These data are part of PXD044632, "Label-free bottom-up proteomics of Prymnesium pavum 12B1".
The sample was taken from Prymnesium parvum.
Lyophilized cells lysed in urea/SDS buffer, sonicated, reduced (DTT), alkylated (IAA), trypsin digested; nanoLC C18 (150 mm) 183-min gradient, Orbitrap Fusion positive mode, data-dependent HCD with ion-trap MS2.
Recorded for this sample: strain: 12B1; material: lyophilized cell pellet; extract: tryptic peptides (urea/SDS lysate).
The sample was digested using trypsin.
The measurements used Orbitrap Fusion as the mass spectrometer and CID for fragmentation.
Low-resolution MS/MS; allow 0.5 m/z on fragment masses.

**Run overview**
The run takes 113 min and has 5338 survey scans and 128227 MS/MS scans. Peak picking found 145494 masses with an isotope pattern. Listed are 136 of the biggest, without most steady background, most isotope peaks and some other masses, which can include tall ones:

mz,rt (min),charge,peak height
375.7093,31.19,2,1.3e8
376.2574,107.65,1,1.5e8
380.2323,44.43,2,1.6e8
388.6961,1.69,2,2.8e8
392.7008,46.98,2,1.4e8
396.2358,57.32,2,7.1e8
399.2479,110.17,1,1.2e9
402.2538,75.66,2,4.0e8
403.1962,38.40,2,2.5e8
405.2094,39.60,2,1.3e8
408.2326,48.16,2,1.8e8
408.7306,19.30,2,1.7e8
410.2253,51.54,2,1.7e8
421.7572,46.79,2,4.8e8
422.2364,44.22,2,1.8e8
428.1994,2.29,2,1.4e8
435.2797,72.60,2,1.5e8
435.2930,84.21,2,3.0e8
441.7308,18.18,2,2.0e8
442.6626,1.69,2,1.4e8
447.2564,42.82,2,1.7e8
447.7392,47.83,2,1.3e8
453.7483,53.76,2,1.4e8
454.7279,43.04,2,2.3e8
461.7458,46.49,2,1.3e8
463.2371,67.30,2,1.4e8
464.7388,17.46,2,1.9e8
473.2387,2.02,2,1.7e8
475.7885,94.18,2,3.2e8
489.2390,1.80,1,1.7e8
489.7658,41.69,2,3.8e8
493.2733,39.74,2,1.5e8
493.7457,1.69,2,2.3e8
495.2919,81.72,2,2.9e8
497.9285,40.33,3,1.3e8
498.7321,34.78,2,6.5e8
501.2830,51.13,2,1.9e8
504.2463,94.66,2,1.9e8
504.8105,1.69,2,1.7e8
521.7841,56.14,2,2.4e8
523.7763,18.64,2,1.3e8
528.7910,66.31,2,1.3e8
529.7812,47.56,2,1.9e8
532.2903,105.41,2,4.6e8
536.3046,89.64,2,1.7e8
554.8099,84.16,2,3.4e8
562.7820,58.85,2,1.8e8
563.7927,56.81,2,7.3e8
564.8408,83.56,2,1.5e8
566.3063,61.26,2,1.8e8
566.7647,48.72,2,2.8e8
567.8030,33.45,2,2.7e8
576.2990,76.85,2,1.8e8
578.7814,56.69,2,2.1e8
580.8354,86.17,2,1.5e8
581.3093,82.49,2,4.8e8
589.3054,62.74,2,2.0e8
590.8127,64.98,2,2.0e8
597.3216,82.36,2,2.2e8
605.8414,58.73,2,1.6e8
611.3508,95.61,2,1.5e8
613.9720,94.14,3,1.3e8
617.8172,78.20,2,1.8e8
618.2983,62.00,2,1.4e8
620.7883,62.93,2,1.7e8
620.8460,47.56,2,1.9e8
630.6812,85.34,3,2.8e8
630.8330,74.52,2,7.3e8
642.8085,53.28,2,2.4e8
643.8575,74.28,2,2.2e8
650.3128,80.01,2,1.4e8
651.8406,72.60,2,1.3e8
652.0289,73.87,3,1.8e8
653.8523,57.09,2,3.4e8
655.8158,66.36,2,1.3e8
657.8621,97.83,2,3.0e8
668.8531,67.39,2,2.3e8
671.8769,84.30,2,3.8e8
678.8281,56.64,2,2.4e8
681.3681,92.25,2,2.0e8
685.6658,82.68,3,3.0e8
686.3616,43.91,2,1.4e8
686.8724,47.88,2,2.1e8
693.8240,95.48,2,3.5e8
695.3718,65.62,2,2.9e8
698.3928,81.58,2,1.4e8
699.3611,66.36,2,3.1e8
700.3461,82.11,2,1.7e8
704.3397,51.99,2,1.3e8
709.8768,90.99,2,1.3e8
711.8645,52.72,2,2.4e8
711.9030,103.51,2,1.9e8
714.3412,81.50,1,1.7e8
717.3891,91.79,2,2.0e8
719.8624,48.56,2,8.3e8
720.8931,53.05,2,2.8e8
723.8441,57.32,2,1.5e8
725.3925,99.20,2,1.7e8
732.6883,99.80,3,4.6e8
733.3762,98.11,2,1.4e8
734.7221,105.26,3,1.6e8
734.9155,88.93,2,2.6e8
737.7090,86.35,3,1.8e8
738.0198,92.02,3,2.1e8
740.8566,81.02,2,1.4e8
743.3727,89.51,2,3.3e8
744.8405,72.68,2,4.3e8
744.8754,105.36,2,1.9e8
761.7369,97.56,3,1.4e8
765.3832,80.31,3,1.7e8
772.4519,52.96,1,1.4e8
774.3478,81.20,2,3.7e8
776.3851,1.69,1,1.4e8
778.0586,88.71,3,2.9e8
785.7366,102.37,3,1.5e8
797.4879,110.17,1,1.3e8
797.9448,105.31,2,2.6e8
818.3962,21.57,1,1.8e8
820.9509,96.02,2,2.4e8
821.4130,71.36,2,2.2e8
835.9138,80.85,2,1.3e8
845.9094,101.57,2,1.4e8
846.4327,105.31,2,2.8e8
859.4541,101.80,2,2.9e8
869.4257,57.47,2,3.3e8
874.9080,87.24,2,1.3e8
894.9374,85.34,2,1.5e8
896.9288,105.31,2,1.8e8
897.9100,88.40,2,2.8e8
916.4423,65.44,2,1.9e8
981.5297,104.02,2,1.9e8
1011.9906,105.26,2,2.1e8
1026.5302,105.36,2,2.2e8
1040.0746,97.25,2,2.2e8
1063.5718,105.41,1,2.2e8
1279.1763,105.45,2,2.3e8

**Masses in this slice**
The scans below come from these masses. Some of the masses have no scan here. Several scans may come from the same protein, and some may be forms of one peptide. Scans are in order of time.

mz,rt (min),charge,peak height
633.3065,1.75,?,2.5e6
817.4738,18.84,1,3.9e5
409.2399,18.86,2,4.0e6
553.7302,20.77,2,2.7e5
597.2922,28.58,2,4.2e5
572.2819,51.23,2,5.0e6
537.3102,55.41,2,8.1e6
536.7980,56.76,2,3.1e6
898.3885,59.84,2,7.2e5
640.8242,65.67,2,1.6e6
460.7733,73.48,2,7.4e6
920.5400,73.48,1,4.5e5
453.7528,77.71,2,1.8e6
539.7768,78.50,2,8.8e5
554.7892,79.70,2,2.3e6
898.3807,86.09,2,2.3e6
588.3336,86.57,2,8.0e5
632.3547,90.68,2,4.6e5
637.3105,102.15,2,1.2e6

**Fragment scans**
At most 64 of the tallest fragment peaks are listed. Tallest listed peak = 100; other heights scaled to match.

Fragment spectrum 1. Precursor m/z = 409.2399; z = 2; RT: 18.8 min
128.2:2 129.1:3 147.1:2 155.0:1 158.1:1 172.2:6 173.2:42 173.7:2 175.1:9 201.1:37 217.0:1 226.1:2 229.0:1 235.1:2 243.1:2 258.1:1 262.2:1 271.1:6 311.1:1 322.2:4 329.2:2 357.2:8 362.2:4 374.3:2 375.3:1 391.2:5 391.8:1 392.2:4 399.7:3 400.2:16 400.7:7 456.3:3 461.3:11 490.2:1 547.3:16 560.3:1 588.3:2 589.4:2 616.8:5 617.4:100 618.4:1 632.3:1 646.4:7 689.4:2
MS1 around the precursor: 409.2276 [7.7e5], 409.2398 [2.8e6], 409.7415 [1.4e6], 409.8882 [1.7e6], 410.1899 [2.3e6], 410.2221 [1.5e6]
Explained peaks: [(362.2, "y4"), (461.3, "y5"), (617.4, "y7"), (201.1, "b2"), (357.2, "b4"), (456.3, "b5"), (129.1, "y1-H2O"), (173.2, "a2"), (400.2, "parent-H2O++"), (618.4, "y7 isotope")]
Rank 1: TVGVVGTGK
Reliability: confident
Protein: D-lactate dehydrogenase (AB1Y20_007497, A0AB34IZ01)

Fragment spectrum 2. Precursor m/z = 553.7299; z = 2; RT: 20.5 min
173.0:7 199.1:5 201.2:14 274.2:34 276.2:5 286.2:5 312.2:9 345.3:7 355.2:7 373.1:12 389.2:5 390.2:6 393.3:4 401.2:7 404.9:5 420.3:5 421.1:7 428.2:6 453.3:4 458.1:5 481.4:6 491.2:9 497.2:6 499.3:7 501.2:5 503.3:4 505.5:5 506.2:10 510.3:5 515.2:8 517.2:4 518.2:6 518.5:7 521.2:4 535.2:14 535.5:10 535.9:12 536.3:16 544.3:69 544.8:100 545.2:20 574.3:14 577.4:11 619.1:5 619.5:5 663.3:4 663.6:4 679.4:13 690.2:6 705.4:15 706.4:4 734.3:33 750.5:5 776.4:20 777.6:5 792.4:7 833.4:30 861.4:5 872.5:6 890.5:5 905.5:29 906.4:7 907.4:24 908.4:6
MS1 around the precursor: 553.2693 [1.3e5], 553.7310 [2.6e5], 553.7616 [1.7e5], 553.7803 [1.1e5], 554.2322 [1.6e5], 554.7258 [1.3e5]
Explained peaks: [(274.2, "y2"), (389.2, "y3"), (734.3, "y6"), (833.4, "y7"), (373.1, "b4"), (355.2, "b4-H2O"), (345.3, "a4"), (544.8, "parent-H2O++")]
Rank 1: SGEVDDDDVR
Reliability: confident
Protein: EF-hand domain-containing protein (AB1Y20_023407, A0AB34JDW9)

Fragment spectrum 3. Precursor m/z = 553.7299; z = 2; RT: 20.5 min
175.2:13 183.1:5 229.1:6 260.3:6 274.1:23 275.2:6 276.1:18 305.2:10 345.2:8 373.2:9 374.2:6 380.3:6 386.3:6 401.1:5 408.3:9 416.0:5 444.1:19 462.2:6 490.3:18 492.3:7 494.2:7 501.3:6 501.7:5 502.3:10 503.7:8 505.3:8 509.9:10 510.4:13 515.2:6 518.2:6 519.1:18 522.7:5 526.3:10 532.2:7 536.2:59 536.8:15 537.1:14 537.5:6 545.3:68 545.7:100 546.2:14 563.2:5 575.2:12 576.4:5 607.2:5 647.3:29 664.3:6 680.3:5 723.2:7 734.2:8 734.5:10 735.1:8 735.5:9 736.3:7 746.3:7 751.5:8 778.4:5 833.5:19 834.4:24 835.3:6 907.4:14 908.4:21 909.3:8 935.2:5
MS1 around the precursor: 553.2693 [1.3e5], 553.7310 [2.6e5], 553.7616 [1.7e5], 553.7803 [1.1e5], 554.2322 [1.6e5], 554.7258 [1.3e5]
Explained peaks: [(175.2, "y1"), (734.5, "y6"), (510.4, "y9++"), (373.2, "b4"), (345.2, "a4"), (274.1, "b3 or y2"), (833.5, "y7 or b8")]
Rank 1: SGEVDDDDVR
Reliability: confident
Protein: EF-hand domain-containing protein (AB1Y20_023407, A0AB34JDW9)

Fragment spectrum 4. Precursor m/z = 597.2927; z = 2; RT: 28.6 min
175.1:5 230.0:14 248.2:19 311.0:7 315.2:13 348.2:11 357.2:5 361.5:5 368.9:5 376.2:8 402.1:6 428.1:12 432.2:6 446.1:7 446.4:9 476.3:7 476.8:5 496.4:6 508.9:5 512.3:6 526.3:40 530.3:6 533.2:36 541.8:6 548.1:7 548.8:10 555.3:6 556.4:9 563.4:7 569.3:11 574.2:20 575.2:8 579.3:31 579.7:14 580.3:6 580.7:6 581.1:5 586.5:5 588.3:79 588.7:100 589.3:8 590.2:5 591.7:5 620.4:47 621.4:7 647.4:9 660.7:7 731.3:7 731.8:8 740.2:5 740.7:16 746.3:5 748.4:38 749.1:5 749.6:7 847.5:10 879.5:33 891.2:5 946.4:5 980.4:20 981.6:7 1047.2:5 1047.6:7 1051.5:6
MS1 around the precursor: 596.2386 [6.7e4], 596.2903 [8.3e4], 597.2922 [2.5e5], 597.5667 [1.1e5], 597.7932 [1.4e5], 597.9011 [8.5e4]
Explained peaks: [(248.2, "y2"), (476.3, "y4"), (563.4, "y5"), (620.4, "y6"), (748.4, "y7"), (879.5, "y8"), (980.4, "y9"), (1051.5, "y10"), (526.3, "y10++"), (315.2, "b4"), (446.4, "b5"), (574.2, "b6"), (946.4, "b10"), (1047.6, "b11"), (731.3, "y7-NH3"), (428.1, "b5-H2O"), (556.4, "b6-H2O"), (588.7, "parent-H2O++"), (575.2, "b6 isotope"), (621.4, "y6 isotope"), (981.6, "y9 isotope")]
Rank 1: AAATMQGSDITK
Reliability: confident
Protein: J domain-containing protein (AB1Y20_007759, A0AB34ITP5)

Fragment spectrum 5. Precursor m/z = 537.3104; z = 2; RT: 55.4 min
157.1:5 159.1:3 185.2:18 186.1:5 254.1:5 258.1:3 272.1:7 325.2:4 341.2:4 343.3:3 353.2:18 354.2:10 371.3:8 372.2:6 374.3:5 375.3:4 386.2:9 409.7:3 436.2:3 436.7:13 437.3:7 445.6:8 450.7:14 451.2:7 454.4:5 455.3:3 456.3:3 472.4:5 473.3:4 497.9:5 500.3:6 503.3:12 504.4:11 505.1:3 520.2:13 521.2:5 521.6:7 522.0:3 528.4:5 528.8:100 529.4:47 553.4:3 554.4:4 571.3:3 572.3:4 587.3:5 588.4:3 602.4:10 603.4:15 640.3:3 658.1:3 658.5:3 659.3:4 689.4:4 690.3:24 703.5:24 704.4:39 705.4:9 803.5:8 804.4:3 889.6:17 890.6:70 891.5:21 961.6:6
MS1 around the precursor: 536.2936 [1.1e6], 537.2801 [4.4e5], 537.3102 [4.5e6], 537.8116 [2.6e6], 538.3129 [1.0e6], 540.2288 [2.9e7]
Explained peaks: [(374.3, "y3"), (503.3, "y4"), (602.4, "y5"), (703.5, "y6"), (889.6, "y8"), (445.6, "y8++"), (185.2, "b2"), (272.1, "b3"), (371.3, "b4"), (472.4, "b5"), (571.3, "b6"), (254.1, "b3-H2O"), (353.2, "b4-H2O"), (454.4, "b5-H2O"), (553.4, "b6-H2O"), (157.1, "a2"), (528.4, "parent-H2O++")]
Rank 1: IASVTVENLK
Reliability: confident
Protein: D-lactate dehydrogenase (AB1Y20_007497, A0AB34IZ01)

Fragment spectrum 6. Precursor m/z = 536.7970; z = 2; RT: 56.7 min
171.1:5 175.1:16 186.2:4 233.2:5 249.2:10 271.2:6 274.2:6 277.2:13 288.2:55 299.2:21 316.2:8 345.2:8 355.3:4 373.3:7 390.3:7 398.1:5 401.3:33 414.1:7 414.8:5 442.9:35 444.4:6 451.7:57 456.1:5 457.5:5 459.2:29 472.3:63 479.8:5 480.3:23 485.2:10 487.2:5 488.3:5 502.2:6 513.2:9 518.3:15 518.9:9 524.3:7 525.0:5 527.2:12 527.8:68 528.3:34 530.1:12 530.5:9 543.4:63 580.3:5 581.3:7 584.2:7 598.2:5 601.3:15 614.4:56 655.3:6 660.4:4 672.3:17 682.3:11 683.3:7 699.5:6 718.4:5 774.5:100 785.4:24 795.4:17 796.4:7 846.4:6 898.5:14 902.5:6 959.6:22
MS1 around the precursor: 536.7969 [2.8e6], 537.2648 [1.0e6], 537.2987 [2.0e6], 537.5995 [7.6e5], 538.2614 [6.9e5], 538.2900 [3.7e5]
Explained peaks: [(175.1, "y1"), (288.2, "y2"), (401.3, "y3"), (472.3, "y4"), (543.4, "y5"), (614.4, "y6"), (774.5, "y7"), (902.5, "y8"), (451.7, "y8++"), (959.6, "y9"), (480.3, "y9++"), (171.1, "b2"), (299.2, "b3"), (459.2, "b4"), (601.3, "b6"), (672.3, "b7"), (785.4, "b8"), (898.5, "b9"), (513.2, "b5-NH3"), (584.2, "b6-NH3"), (655.3, "b7-NH3"), (502.2, "a5"), (527.8, "parent-H2O++")]
Rank 1: IGQC(cam)AAAILR
Reliability: confident
Protein: D-lactate dehydrogenase (AB1Y20_007497, A0AB34IZ01)

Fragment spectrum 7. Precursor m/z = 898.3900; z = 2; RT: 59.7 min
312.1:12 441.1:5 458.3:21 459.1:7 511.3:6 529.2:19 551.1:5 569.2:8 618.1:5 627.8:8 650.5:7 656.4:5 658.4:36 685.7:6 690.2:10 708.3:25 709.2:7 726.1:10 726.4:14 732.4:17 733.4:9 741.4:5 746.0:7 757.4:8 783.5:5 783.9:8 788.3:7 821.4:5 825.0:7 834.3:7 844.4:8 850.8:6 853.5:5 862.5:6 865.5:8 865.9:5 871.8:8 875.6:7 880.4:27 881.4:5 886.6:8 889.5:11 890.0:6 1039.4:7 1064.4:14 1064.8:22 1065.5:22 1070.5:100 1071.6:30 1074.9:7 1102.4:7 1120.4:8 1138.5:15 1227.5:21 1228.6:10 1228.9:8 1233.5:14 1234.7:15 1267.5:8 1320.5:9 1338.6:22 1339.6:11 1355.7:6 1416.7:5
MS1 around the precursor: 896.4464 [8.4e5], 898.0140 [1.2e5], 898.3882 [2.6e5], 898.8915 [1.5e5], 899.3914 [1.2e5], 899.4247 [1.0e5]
Explained peaks: [(458.3, "y4"), (529.2, "y5"), (658.4, "y6"), (757.4, "y7"), (844.4, "y8"), (1070.5, "y10"), (1233.5, "y11"), (726.4, "b7"), (1039.4, "b10"), (1138.5, "b11"), (1267.5, "b12"), (1338.6, "b13"), (511.3, "y5-H2O"), (708.3, "b7-H2O"), (1120.4, "b11-H2O"), (889.5, "parent-H2O++"), (459.1, "y4 isotope"), (709.2, "b7-H2O isotope"), (1071.6, "y10 isotope"), (1339.6, "b13 isotope")]
Rank 1: GMASSEYPESVEAPDAR
Reliability: fairly confident
Protein: Uncharacterized protein (AB1Y20_011031, A0AB34IP92)

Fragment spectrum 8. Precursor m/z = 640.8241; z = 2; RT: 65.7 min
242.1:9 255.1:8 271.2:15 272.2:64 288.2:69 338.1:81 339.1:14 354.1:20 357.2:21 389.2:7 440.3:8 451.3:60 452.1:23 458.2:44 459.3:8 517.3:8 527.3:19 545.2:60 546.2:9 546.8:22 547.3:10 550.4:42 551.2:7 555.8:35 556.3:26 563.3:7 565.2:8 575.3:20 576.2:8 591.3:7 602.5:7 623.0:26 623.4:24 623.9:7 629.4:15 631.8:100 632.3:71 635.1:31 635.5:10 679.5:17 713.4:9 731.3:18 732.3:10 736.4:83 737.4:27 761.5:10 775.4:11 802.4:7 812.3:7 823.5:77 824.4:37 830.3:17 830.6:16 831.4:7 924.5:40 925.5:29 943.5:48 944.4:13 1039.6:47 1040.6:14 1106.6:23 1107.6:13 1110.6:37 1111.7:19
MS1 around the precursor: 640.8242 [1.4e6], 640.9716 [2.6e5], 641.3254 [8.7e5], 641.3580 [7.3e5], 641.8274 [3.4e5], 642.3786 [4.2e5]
Explained peaks: [(338.1, "y2"), (451.3, "y3"), (550.4, "y4"), (679.5, "y5"), (736.4, "y6"), (823.5, "y7"), (924.5, "y8"), (1039.6, "y9"), (1110.6, "y10"), (555.8, "y10++"), (242.1, "b3"), (357.2, "b4"), (458.2, "b5"), (545.2, "b6"), (731.3, "b8"), (943.5, "b10"), (1106.6, "b11"), (440.3, "b5-H2O"), (527.3, "b6-H2O"), (713.4, "b8-H2O"), (812.3, "b9-H2O"), (517.3, "a6"), (802.4, "a9"), (631.8, "parent-H2O++"), (452.1, "y3 isotope"), (459.3, "b5 isotope"), (546.2, "b6 isotope"), (551.2, "y4 isotope"), (732.3, "b8 isotope"), (737.4, "y6 isotope"), (824.4, "y7 isotope"), (944.4, "b10 isotope"), (1040.6, "y9 isotope"), (1107.6, "b11 isotope"), (1111.7, "y10 isotope")]
Rank 1: GIADTSGEVLYR
Reliability: confident
Protein: ABC1 atypical kinase-like domain-containing protein (AB1Y20_015467, A0AB34K1K6)

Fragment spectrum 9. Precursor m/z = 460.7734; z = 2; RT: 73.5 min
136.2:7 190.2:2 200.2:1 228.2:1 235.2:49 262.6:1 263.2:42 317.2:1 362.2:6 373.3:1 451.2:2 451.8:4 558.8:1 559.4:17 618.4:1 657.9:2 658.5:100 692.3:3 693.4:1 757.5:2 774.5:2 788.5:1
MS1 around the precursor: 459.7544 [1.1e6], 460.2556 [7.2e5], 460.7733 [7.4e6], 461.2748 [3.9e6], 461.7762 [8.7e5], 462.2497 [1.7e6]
Explained peaks: [(373.3, "y3"), (559.4, "y5"), (658.5, "y6"), (757.5, "y7"), (263.2, "b2"), (362.2, "b3"), (235.2, "a2"), (451.8, "parent-H2O++")]
Rank 1: YVVGELLK
Reliability: confident
Protein: D-lactate dehydrogenase (AB1Y20_007497, A0AB34IZ01)

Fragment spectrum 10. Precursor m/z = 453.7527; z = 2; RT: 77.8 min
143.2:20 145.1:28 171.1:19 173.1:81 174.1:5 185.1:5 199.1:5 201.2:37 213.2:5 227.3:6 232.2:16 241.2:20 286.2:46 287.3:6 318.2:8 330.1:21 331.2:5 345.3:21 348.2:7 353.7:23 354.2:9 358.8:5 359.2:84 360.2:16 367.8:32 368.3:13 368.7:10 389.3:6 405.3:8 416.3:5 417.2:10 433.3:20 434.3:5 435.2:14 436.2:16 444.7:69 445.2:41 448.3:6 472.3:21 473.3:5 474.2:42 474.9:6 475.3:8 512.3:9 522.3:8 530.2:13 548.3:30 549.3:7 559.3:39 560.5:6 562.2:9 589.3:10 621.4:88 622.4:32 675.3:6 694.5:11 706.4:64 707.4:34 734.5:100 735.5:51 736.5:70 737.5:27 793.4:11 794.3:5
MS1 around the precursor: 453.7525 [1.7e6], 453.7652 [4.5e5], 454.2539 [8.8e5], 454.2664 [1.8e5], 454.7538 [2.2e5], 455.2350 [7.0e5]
Explained peaks: [(232.2, "y2"), (345.3, "y3"), (474.2, "y4"), (621.4, "y5"), (734.5, "y6"), (367.8, "y6++"), (173.1, "b2"), (286.2, "b3"), (433.3, "b4"), (562.2, "b5"), (675.3, "b6"), (358.8, "y6-H2O++"), (145.1, "a2"), (405.3, "a4"), (444.7, "parent-H2O++"), (434.3, "b4 isotope"), (622.4, "y5 isotope"), (735.5, "y6 isotope")]
Rank 1: TALFELGR
Reliability: fairly confident
Could also be: LSFSLPSR (doubtful)
Protein: ABC1 atypical kinase-like domain-containing protein (AB1Y20_015467, A0AB34K1K6)

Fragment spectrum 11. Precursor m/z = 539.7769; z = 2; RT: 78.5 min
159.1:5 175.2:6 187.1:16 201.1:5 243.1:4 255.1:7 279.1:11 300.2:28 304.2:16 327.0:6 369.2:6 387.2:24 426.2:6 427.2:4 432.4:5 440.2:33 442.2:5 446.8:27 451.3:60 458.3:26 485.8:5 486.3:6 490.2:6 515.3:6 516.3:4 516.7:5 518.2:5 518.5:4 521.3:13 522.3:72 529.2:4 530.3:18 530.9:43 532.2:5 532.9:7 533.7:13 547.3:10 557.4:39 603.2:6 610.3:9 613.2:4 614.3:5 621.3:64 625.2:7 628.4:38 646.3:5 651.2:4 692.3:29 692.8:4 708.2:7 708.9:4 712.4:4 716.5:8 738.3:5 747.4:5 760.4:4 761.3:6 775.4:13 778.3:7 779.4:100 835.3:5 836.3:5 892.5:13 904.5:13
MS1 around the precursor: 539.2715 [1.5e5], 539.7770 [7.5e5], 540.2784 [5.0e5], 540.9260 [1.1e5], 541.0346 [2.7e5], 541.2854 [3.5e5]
Explained peaks: [(175.2, "y1"), (304.2, "y2"), (451.3, "y3"), (522.3, "y4"), (621.3, "y5"), (692.3, "y6"), (779.4, "y7"), (892.5, "y8"), (446.8, "y8++"), (187.1, "b2"), (300.2, "b3"), (387.2, "b4"), (458.3, "b5"), (557.4, "b6"), (628.4, "b7"), (775.4, "b8"), (904.5, "b9"), (369.2, "b4-H2O"), (440.2, "b5-H2O"), (610.3, "b7-H2O"), (159.1, "a2"), (747.4, "a8"), (530.9, "parent-H2O++")]
Rank 1: DALSAVAFER
Reliability: confident
Protein: Selenoprotein T (AB1Y20_000715, A0AB34K9W6)

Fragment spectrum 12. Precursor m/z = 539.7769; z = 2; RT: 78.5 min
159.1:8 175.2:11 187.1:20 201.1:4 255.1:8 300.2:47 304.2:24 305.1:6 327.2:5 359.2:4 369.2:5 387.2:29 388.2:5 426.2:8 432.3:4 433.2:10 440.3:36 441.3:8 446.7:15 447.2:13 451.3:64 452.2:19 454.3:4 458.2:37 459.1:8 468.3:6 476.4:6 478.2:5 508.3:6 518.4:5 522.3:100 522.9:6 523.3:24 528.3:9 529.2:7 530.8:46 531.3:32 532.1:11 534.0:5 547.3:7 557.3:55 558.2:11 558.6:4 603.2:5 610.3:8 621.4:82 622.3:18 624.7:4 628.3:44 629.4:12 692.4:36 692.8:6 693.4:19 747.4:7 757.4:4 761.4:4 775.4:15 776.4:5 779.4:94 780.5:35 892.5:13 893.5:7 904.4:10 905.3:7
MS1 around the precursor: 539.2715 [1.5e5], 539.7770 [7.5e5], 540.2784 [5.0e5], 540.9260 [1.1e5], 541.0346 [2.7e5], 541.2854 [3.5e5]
Same precursor as scan 11 and at about the same time. The peaks in common include that scan's y2, y3, y4, y5, y6, y7, y8 and y8++.
Explained peaks: [(175.2, "y1"), (304.2, "y2"), (451.3, "y3"), (522.3, "y4"), (621.4, "y5"), (692.4, "y6"), (779.4, "y7"), (892.5, "y8"), (446.7, "y8++"), (187.1, "b2"), (300.2, "b3"), (387.2, "b4"), (458.2, "b5"), (557.3, "b6"), (628.3, "b7"), (775.4, "b8"), (904.4, "b9"), (433.2, "y3-H2O"), (761.4, "y7-H2O"), (369.2, "b4-H2O"), (440.3, "b5-H2O"), (610.3, "b7-H2O"), (757.4, "b8-H2O"), (159.1, "a2"), (359.2, "a4"), (747.4, "a8"), (530.8, "parent-H2O++"), (388.2, "b4 isotope"), (441.3, "b5-H2O isotope"), (452.2, "y3 isotope"), (459.1, "b5 isotope"), (558.2, "b6 isotope"), (622.3, "y5 isotope"), (629.4, "b7 isotope"), (776.4, "b8 isotope"), (780.5, "y7 isotope"), (893.5, "y8 isotope"), (905.3, "b9 isotope")]
Rank 1: DALSAVAFER
Reliability: confident
Protein: Selenoprotein T (AB1Y20_000715, A0AB34K9W6)

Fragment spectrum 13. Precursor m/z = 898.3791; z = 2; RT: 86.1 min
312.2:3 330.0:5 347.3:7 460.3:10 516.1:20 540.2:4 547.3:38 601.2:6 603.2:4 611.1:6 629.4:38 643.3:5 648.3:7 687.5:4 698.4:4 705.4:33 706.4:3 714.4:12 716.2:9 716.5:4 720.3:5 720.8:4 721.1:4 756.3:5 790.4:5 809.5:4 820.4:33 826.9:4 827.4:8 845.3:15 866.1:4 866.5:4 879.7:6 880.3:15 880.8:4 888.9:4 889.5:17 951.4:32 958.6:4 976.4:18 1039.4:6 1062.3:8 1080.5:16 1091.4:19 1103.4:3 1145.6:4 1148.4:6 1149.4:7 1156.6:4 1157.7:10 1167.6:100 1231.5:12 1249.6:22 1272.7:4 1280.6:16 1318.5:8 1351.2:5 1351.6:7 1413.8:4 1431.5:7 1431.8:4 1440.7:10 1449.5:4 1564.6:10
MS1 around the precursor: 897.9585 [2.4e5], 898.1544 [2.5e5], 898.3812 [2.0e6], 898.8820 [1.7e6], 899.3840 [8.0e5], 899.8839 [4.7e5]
Explained peaks: [(347.3, "y3"), (460.3, "y4"), (547.3, "y5"), (648.3, "y6"), (705.4, "y7"), (820.4, "y8"), (951.4, "y9"), (1080.5, "y10"), (1167.6, "y11"), (1280.6, "y12"), (1351.6, "y13"), (516.1, "b5"), (629.4, "b6"), (716.2, "b7"), (845.3, "b8"), (976.4, "b9"), (1091.4, "b10"), (1148.4, "b11"), (1249.6, "b12"), (1449.5, "b14"), (1564.6, "b15"), (1149.4, "y11-H2O"), (698.4, "b7-H2O"), (827.4, "b8-H2O"), (1231.5, "b12-H2O"), (1318.5, "b13-H2O"), (601.2, "a6"), (889.5, "parent-H2O++"), (706.4, "y7 isotope")]
Rank 1: DAEEAISEMDGTSLDGR
Reliability: confident
Protein: RRM domain-containing protein (AB1Y20_005383, A0AB34J6D3)

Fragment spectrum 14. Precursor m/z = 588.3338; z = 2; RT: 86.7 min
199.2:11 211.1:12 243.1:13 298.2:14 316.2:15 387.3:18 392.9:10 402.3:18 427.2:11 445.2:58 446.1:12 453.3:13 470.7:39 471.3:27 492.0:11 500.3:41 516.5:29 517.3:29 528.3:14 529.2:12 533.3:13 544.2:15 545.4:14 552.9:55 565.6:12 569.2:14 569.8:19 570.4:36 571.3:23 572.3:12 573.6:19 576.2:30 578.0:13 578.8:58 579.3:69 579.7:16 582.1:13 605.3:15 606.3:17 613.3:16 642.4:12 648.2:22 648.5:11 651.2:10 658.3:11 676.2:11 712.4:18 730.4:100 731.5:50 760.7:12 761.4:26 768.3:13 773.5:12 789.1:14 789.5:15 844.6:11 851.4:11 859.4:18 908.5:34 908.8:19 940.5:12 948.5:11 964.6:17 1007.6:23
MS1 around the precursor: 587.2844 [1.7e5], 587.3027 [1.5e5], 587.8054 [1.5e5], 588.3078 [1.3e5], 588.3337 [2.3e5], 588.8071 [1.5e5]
Explained peaks: [(533.3, "y5"), (761.4, "y7"), (908.5, "y8"), (1007.6, "y9"), (552.9, "y10++"), (528.3, "b5"), (730.4, "b7"), (712.4, "b7-H2O"), (387.3, "a4"), (579.3, "parent-H2O++"), (731.5, "b7 isotope")]
Rank 1: APVFLDSSVLK
Reliability: confident
Protein: TIR domain-containing protein (AB1Y20_003651, A0AB34J6V1)

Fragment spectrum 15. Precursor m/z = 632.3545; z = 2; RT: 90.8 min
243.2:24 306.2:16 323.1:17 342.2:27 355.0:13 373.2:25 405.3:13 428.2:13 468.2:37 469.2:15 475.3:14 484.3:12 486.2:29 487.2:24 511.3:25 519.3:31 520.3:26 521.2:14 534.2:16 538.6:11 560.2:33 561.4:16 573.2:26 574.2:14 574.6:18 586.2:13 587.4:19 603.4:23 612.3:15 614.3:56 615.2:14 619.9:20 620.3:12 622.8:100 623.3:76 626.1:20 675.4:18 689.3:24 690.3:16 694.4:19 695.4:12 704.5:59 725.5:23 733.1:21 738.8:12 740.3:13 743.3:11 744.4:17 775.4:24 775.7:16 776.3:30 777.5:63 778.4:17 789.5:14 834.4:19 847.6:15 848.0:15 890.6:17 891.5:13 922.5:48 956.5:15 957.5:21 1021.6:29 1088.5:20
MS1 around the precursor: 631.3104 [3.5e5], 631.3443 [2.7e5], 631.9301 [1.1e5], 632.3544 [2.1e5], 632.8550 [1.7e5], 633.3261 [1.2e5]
Explained peaks: [(373.2, "y3"), (704.5, "y6"), (775.4, "y7"), (922.5, "y8"), (1021.6, "y9"), (511.3, "y9++"), (243.2, "b2"), (342.2, "b3"), (560.2, "b5"), (519.3, "y4-NH3"), (623.3, "parent-H2O++"), (561.4, "b5 isotope")]
Rank 1: LEVFAAPYVVR
Reliability: confident
Protein: Uncharacterized protein (AB1Y20_011031, A0AB34IP92)

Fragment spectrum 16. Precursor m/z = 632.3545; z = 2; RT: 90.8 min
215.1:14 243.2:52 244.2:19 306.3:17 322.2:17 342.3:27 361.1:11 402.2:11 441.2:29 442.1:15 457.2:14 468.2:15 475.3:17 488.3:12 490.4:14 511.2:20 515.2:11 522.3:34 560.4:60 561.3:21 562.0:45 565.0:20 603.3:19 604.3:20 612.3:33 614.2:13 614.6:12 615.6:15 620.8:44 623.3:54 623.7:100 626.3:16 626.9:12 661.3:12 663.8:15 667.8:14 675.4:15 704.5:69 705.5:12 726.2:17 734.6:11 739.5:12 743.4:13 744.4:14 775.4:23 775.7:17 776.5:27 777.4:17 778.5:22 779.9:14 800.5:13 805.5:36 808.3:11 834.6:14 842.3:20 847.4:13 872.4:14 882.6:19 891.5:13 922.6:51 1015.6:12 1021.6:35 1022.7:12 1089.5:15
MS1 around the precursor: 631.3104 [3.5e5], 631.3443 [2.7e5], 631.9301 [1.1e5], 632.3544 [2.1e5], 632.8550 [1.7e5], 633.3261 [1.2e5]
The same precursor as scan 15 and at about the same time. Recurring here: that scan's b2, b3, b5, y6, y7, y8 and y9.
Explained peaks: [(704.5, "y6"), (775.4, "y7"), (922.6, "y8"), (1021.6, "y9"), (243.2, "b2"), (342.3, "b3"), (560.4, "b5"), (891.5, "b8"), (215.1, "a2"), (623.7, "parent-H2O++"), (561.3, "b5 isotope"), (705.5, "y6 isotope"), (1022.7, "y9 isotope")]
Rank 1: LEVFAAPYVVR
Reliability: confident
Protein: Uncharacterized protein (AB1Y20_011031, A0AB34IP92)

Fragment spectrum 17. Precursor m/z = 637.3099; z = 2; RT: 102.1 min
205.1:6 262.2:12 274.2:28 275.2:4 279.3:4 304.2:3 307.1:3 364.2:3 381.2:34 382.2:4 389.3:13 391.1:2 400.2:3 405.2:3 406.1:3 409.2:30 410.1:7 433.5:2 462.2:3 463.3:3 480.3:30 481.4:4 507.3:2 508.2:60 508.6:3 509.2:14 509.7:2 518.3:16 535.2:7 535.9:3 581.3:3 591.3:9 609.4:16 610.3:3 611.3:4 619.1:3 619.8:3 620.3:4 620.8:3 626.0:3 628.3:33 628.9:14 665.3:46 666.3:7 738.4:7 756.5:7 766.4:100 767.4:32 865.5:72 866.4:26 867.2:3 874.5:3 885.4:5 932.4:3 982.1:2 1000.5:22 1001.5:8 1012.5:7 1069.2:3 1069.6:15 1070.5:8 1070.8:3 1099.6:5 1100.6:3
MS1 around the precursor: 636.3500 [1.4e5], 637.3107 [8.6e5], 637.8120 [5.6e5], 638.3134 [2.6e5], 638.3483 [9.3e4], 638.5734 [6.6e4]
Explained peaks: [(274.2, "y2"), (389.3, "y3"), (518.3, "y4"), (665.3, "y5"), (766.4, "y6"), (865.5, "y7"), (1012.5, "y8"), (1069.6, "y9"), (205.1, "b2"), (262.2, "b3"), (409.2, "b4"), (508.2, "b5"), (609.4, "b6"), (756.5, "b7"), (885.4, "b8"), (1000.5, "b9"), (1099.6, "b10"), (391.1, "b4-H2O"), (591.3, "b6-H2O"), (738.4, "b7-H2O"), (381.2, "a4"), (480.3, "a5"), (628.3, "parent-H2O++"), (410.1, "b4 isotope"), (610.3, "b6 isotope"), (666.3, "y5 isotope"), (767.4, "y6 isotope"), (866.4, "y7 isotope"), (1001.5, "b9 isotope"), (1070.5, "y9 isotope"), (1100.6, "b10 isotope")]
Rank 1: GFGFVTFEDVR
Reliability: confident
Protein: RRM domain-containing protein (AB1Y20_005383, A0AB34J6D3)

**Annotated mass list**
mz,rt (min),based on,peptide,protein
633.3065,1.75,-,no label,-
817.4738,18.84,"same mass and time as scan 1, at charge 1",TVGVVGTGK,D-lactate dehydrogenase (A0AB34IZ01)
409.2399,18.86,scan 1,TVGVVGTGK,D-lactate dehydrogenase (A0AB34IZ01)
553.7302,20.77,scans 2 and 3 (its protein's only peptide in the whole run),SGEVDDDDVR,EF-hand domain-containing protein (A0AB34JDW9) (rests on one peptide)
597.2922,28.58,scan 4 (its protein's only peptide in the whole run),AAATMQGSDITK,J domain-containing protein (A0AB34ITP5) (rests on one peptide)
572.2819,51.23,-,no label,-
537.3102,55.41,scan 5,IASVTVENLK,D-lactate dehydrogenase (A0AB34IZ01)
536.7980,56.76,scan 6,IGQC(cam)AAAILR,D-lactate dehydrogenase (A0AB34IZ01)
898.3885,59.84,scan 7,GMASSEYPESVEAPDAR,Uncharacterized protein (A0AB34IP92)
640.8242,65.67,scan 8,GIADTSGEVLYR,ABC1 atypical kinase-like domain-containing protein (A0AB34K1K6)
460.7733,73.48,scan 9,YVVGELLK,D-lactate dehydrogenase (A0AB34IZ01)
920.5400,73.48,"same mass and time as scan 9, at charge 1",YVVGELLK,D-lactate dehydrogenase (A0AB34IZ01)
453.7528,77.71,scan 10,TALFELGR,ABC1 atypical kinase-like domain-containing protein (A0AB34K1K6)
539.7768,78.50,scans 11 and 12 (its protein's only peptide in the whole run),DALSAVAFER,Selenoprotein T (A0AB34K9W6) (rests on one peptide)
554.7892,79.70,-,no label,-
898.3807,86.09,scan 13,DAEEAISEMDGTSLDGR,RRM domain-containing protein (A0AB34J6D3)
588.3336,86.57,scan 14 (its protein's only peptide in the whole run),APVFLDSSVLK,TIR domain-containing protein (A0AB34J6V1) (rests on one peptide)
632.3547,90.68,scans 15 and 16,LEVFAAPYVVR,Uncharacterized protein (A0AB34IP92)
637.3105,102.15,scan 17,GFGFVTFEDVR,RRM domain-containing protein (A0AB34J6D3)

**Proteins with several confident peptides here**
- Scans 1, 5, 6 and 9: 4 peptides of D-lactate dehydrogenase (AB1Y20_007497, A0AB34IZ01). These scans cover residues 36-43, 167-185 and 338-347 of its 363 residues.
- Scans 7, 15 and 16: 2 peptides of Uncharacterized protein (AB1Y20_011031, A0AB34IP92). These scans cover residues 181-191 and 370-386 of its 388 residues.
- Scans 8 and 10: 2 peptides of ABC1 atypical kinase-like domain-containing protein (AB1Y20_015467, A0AB34K1K6). These scans cover residues 290-301 and 564-571 of its 694 residues.
- Scans 13 and 17: 2 peptides of RRM domain-containing protein (AB1Y20_005383, A0AB34J6D3). These scans cover residues 68-95 of its 187 residues.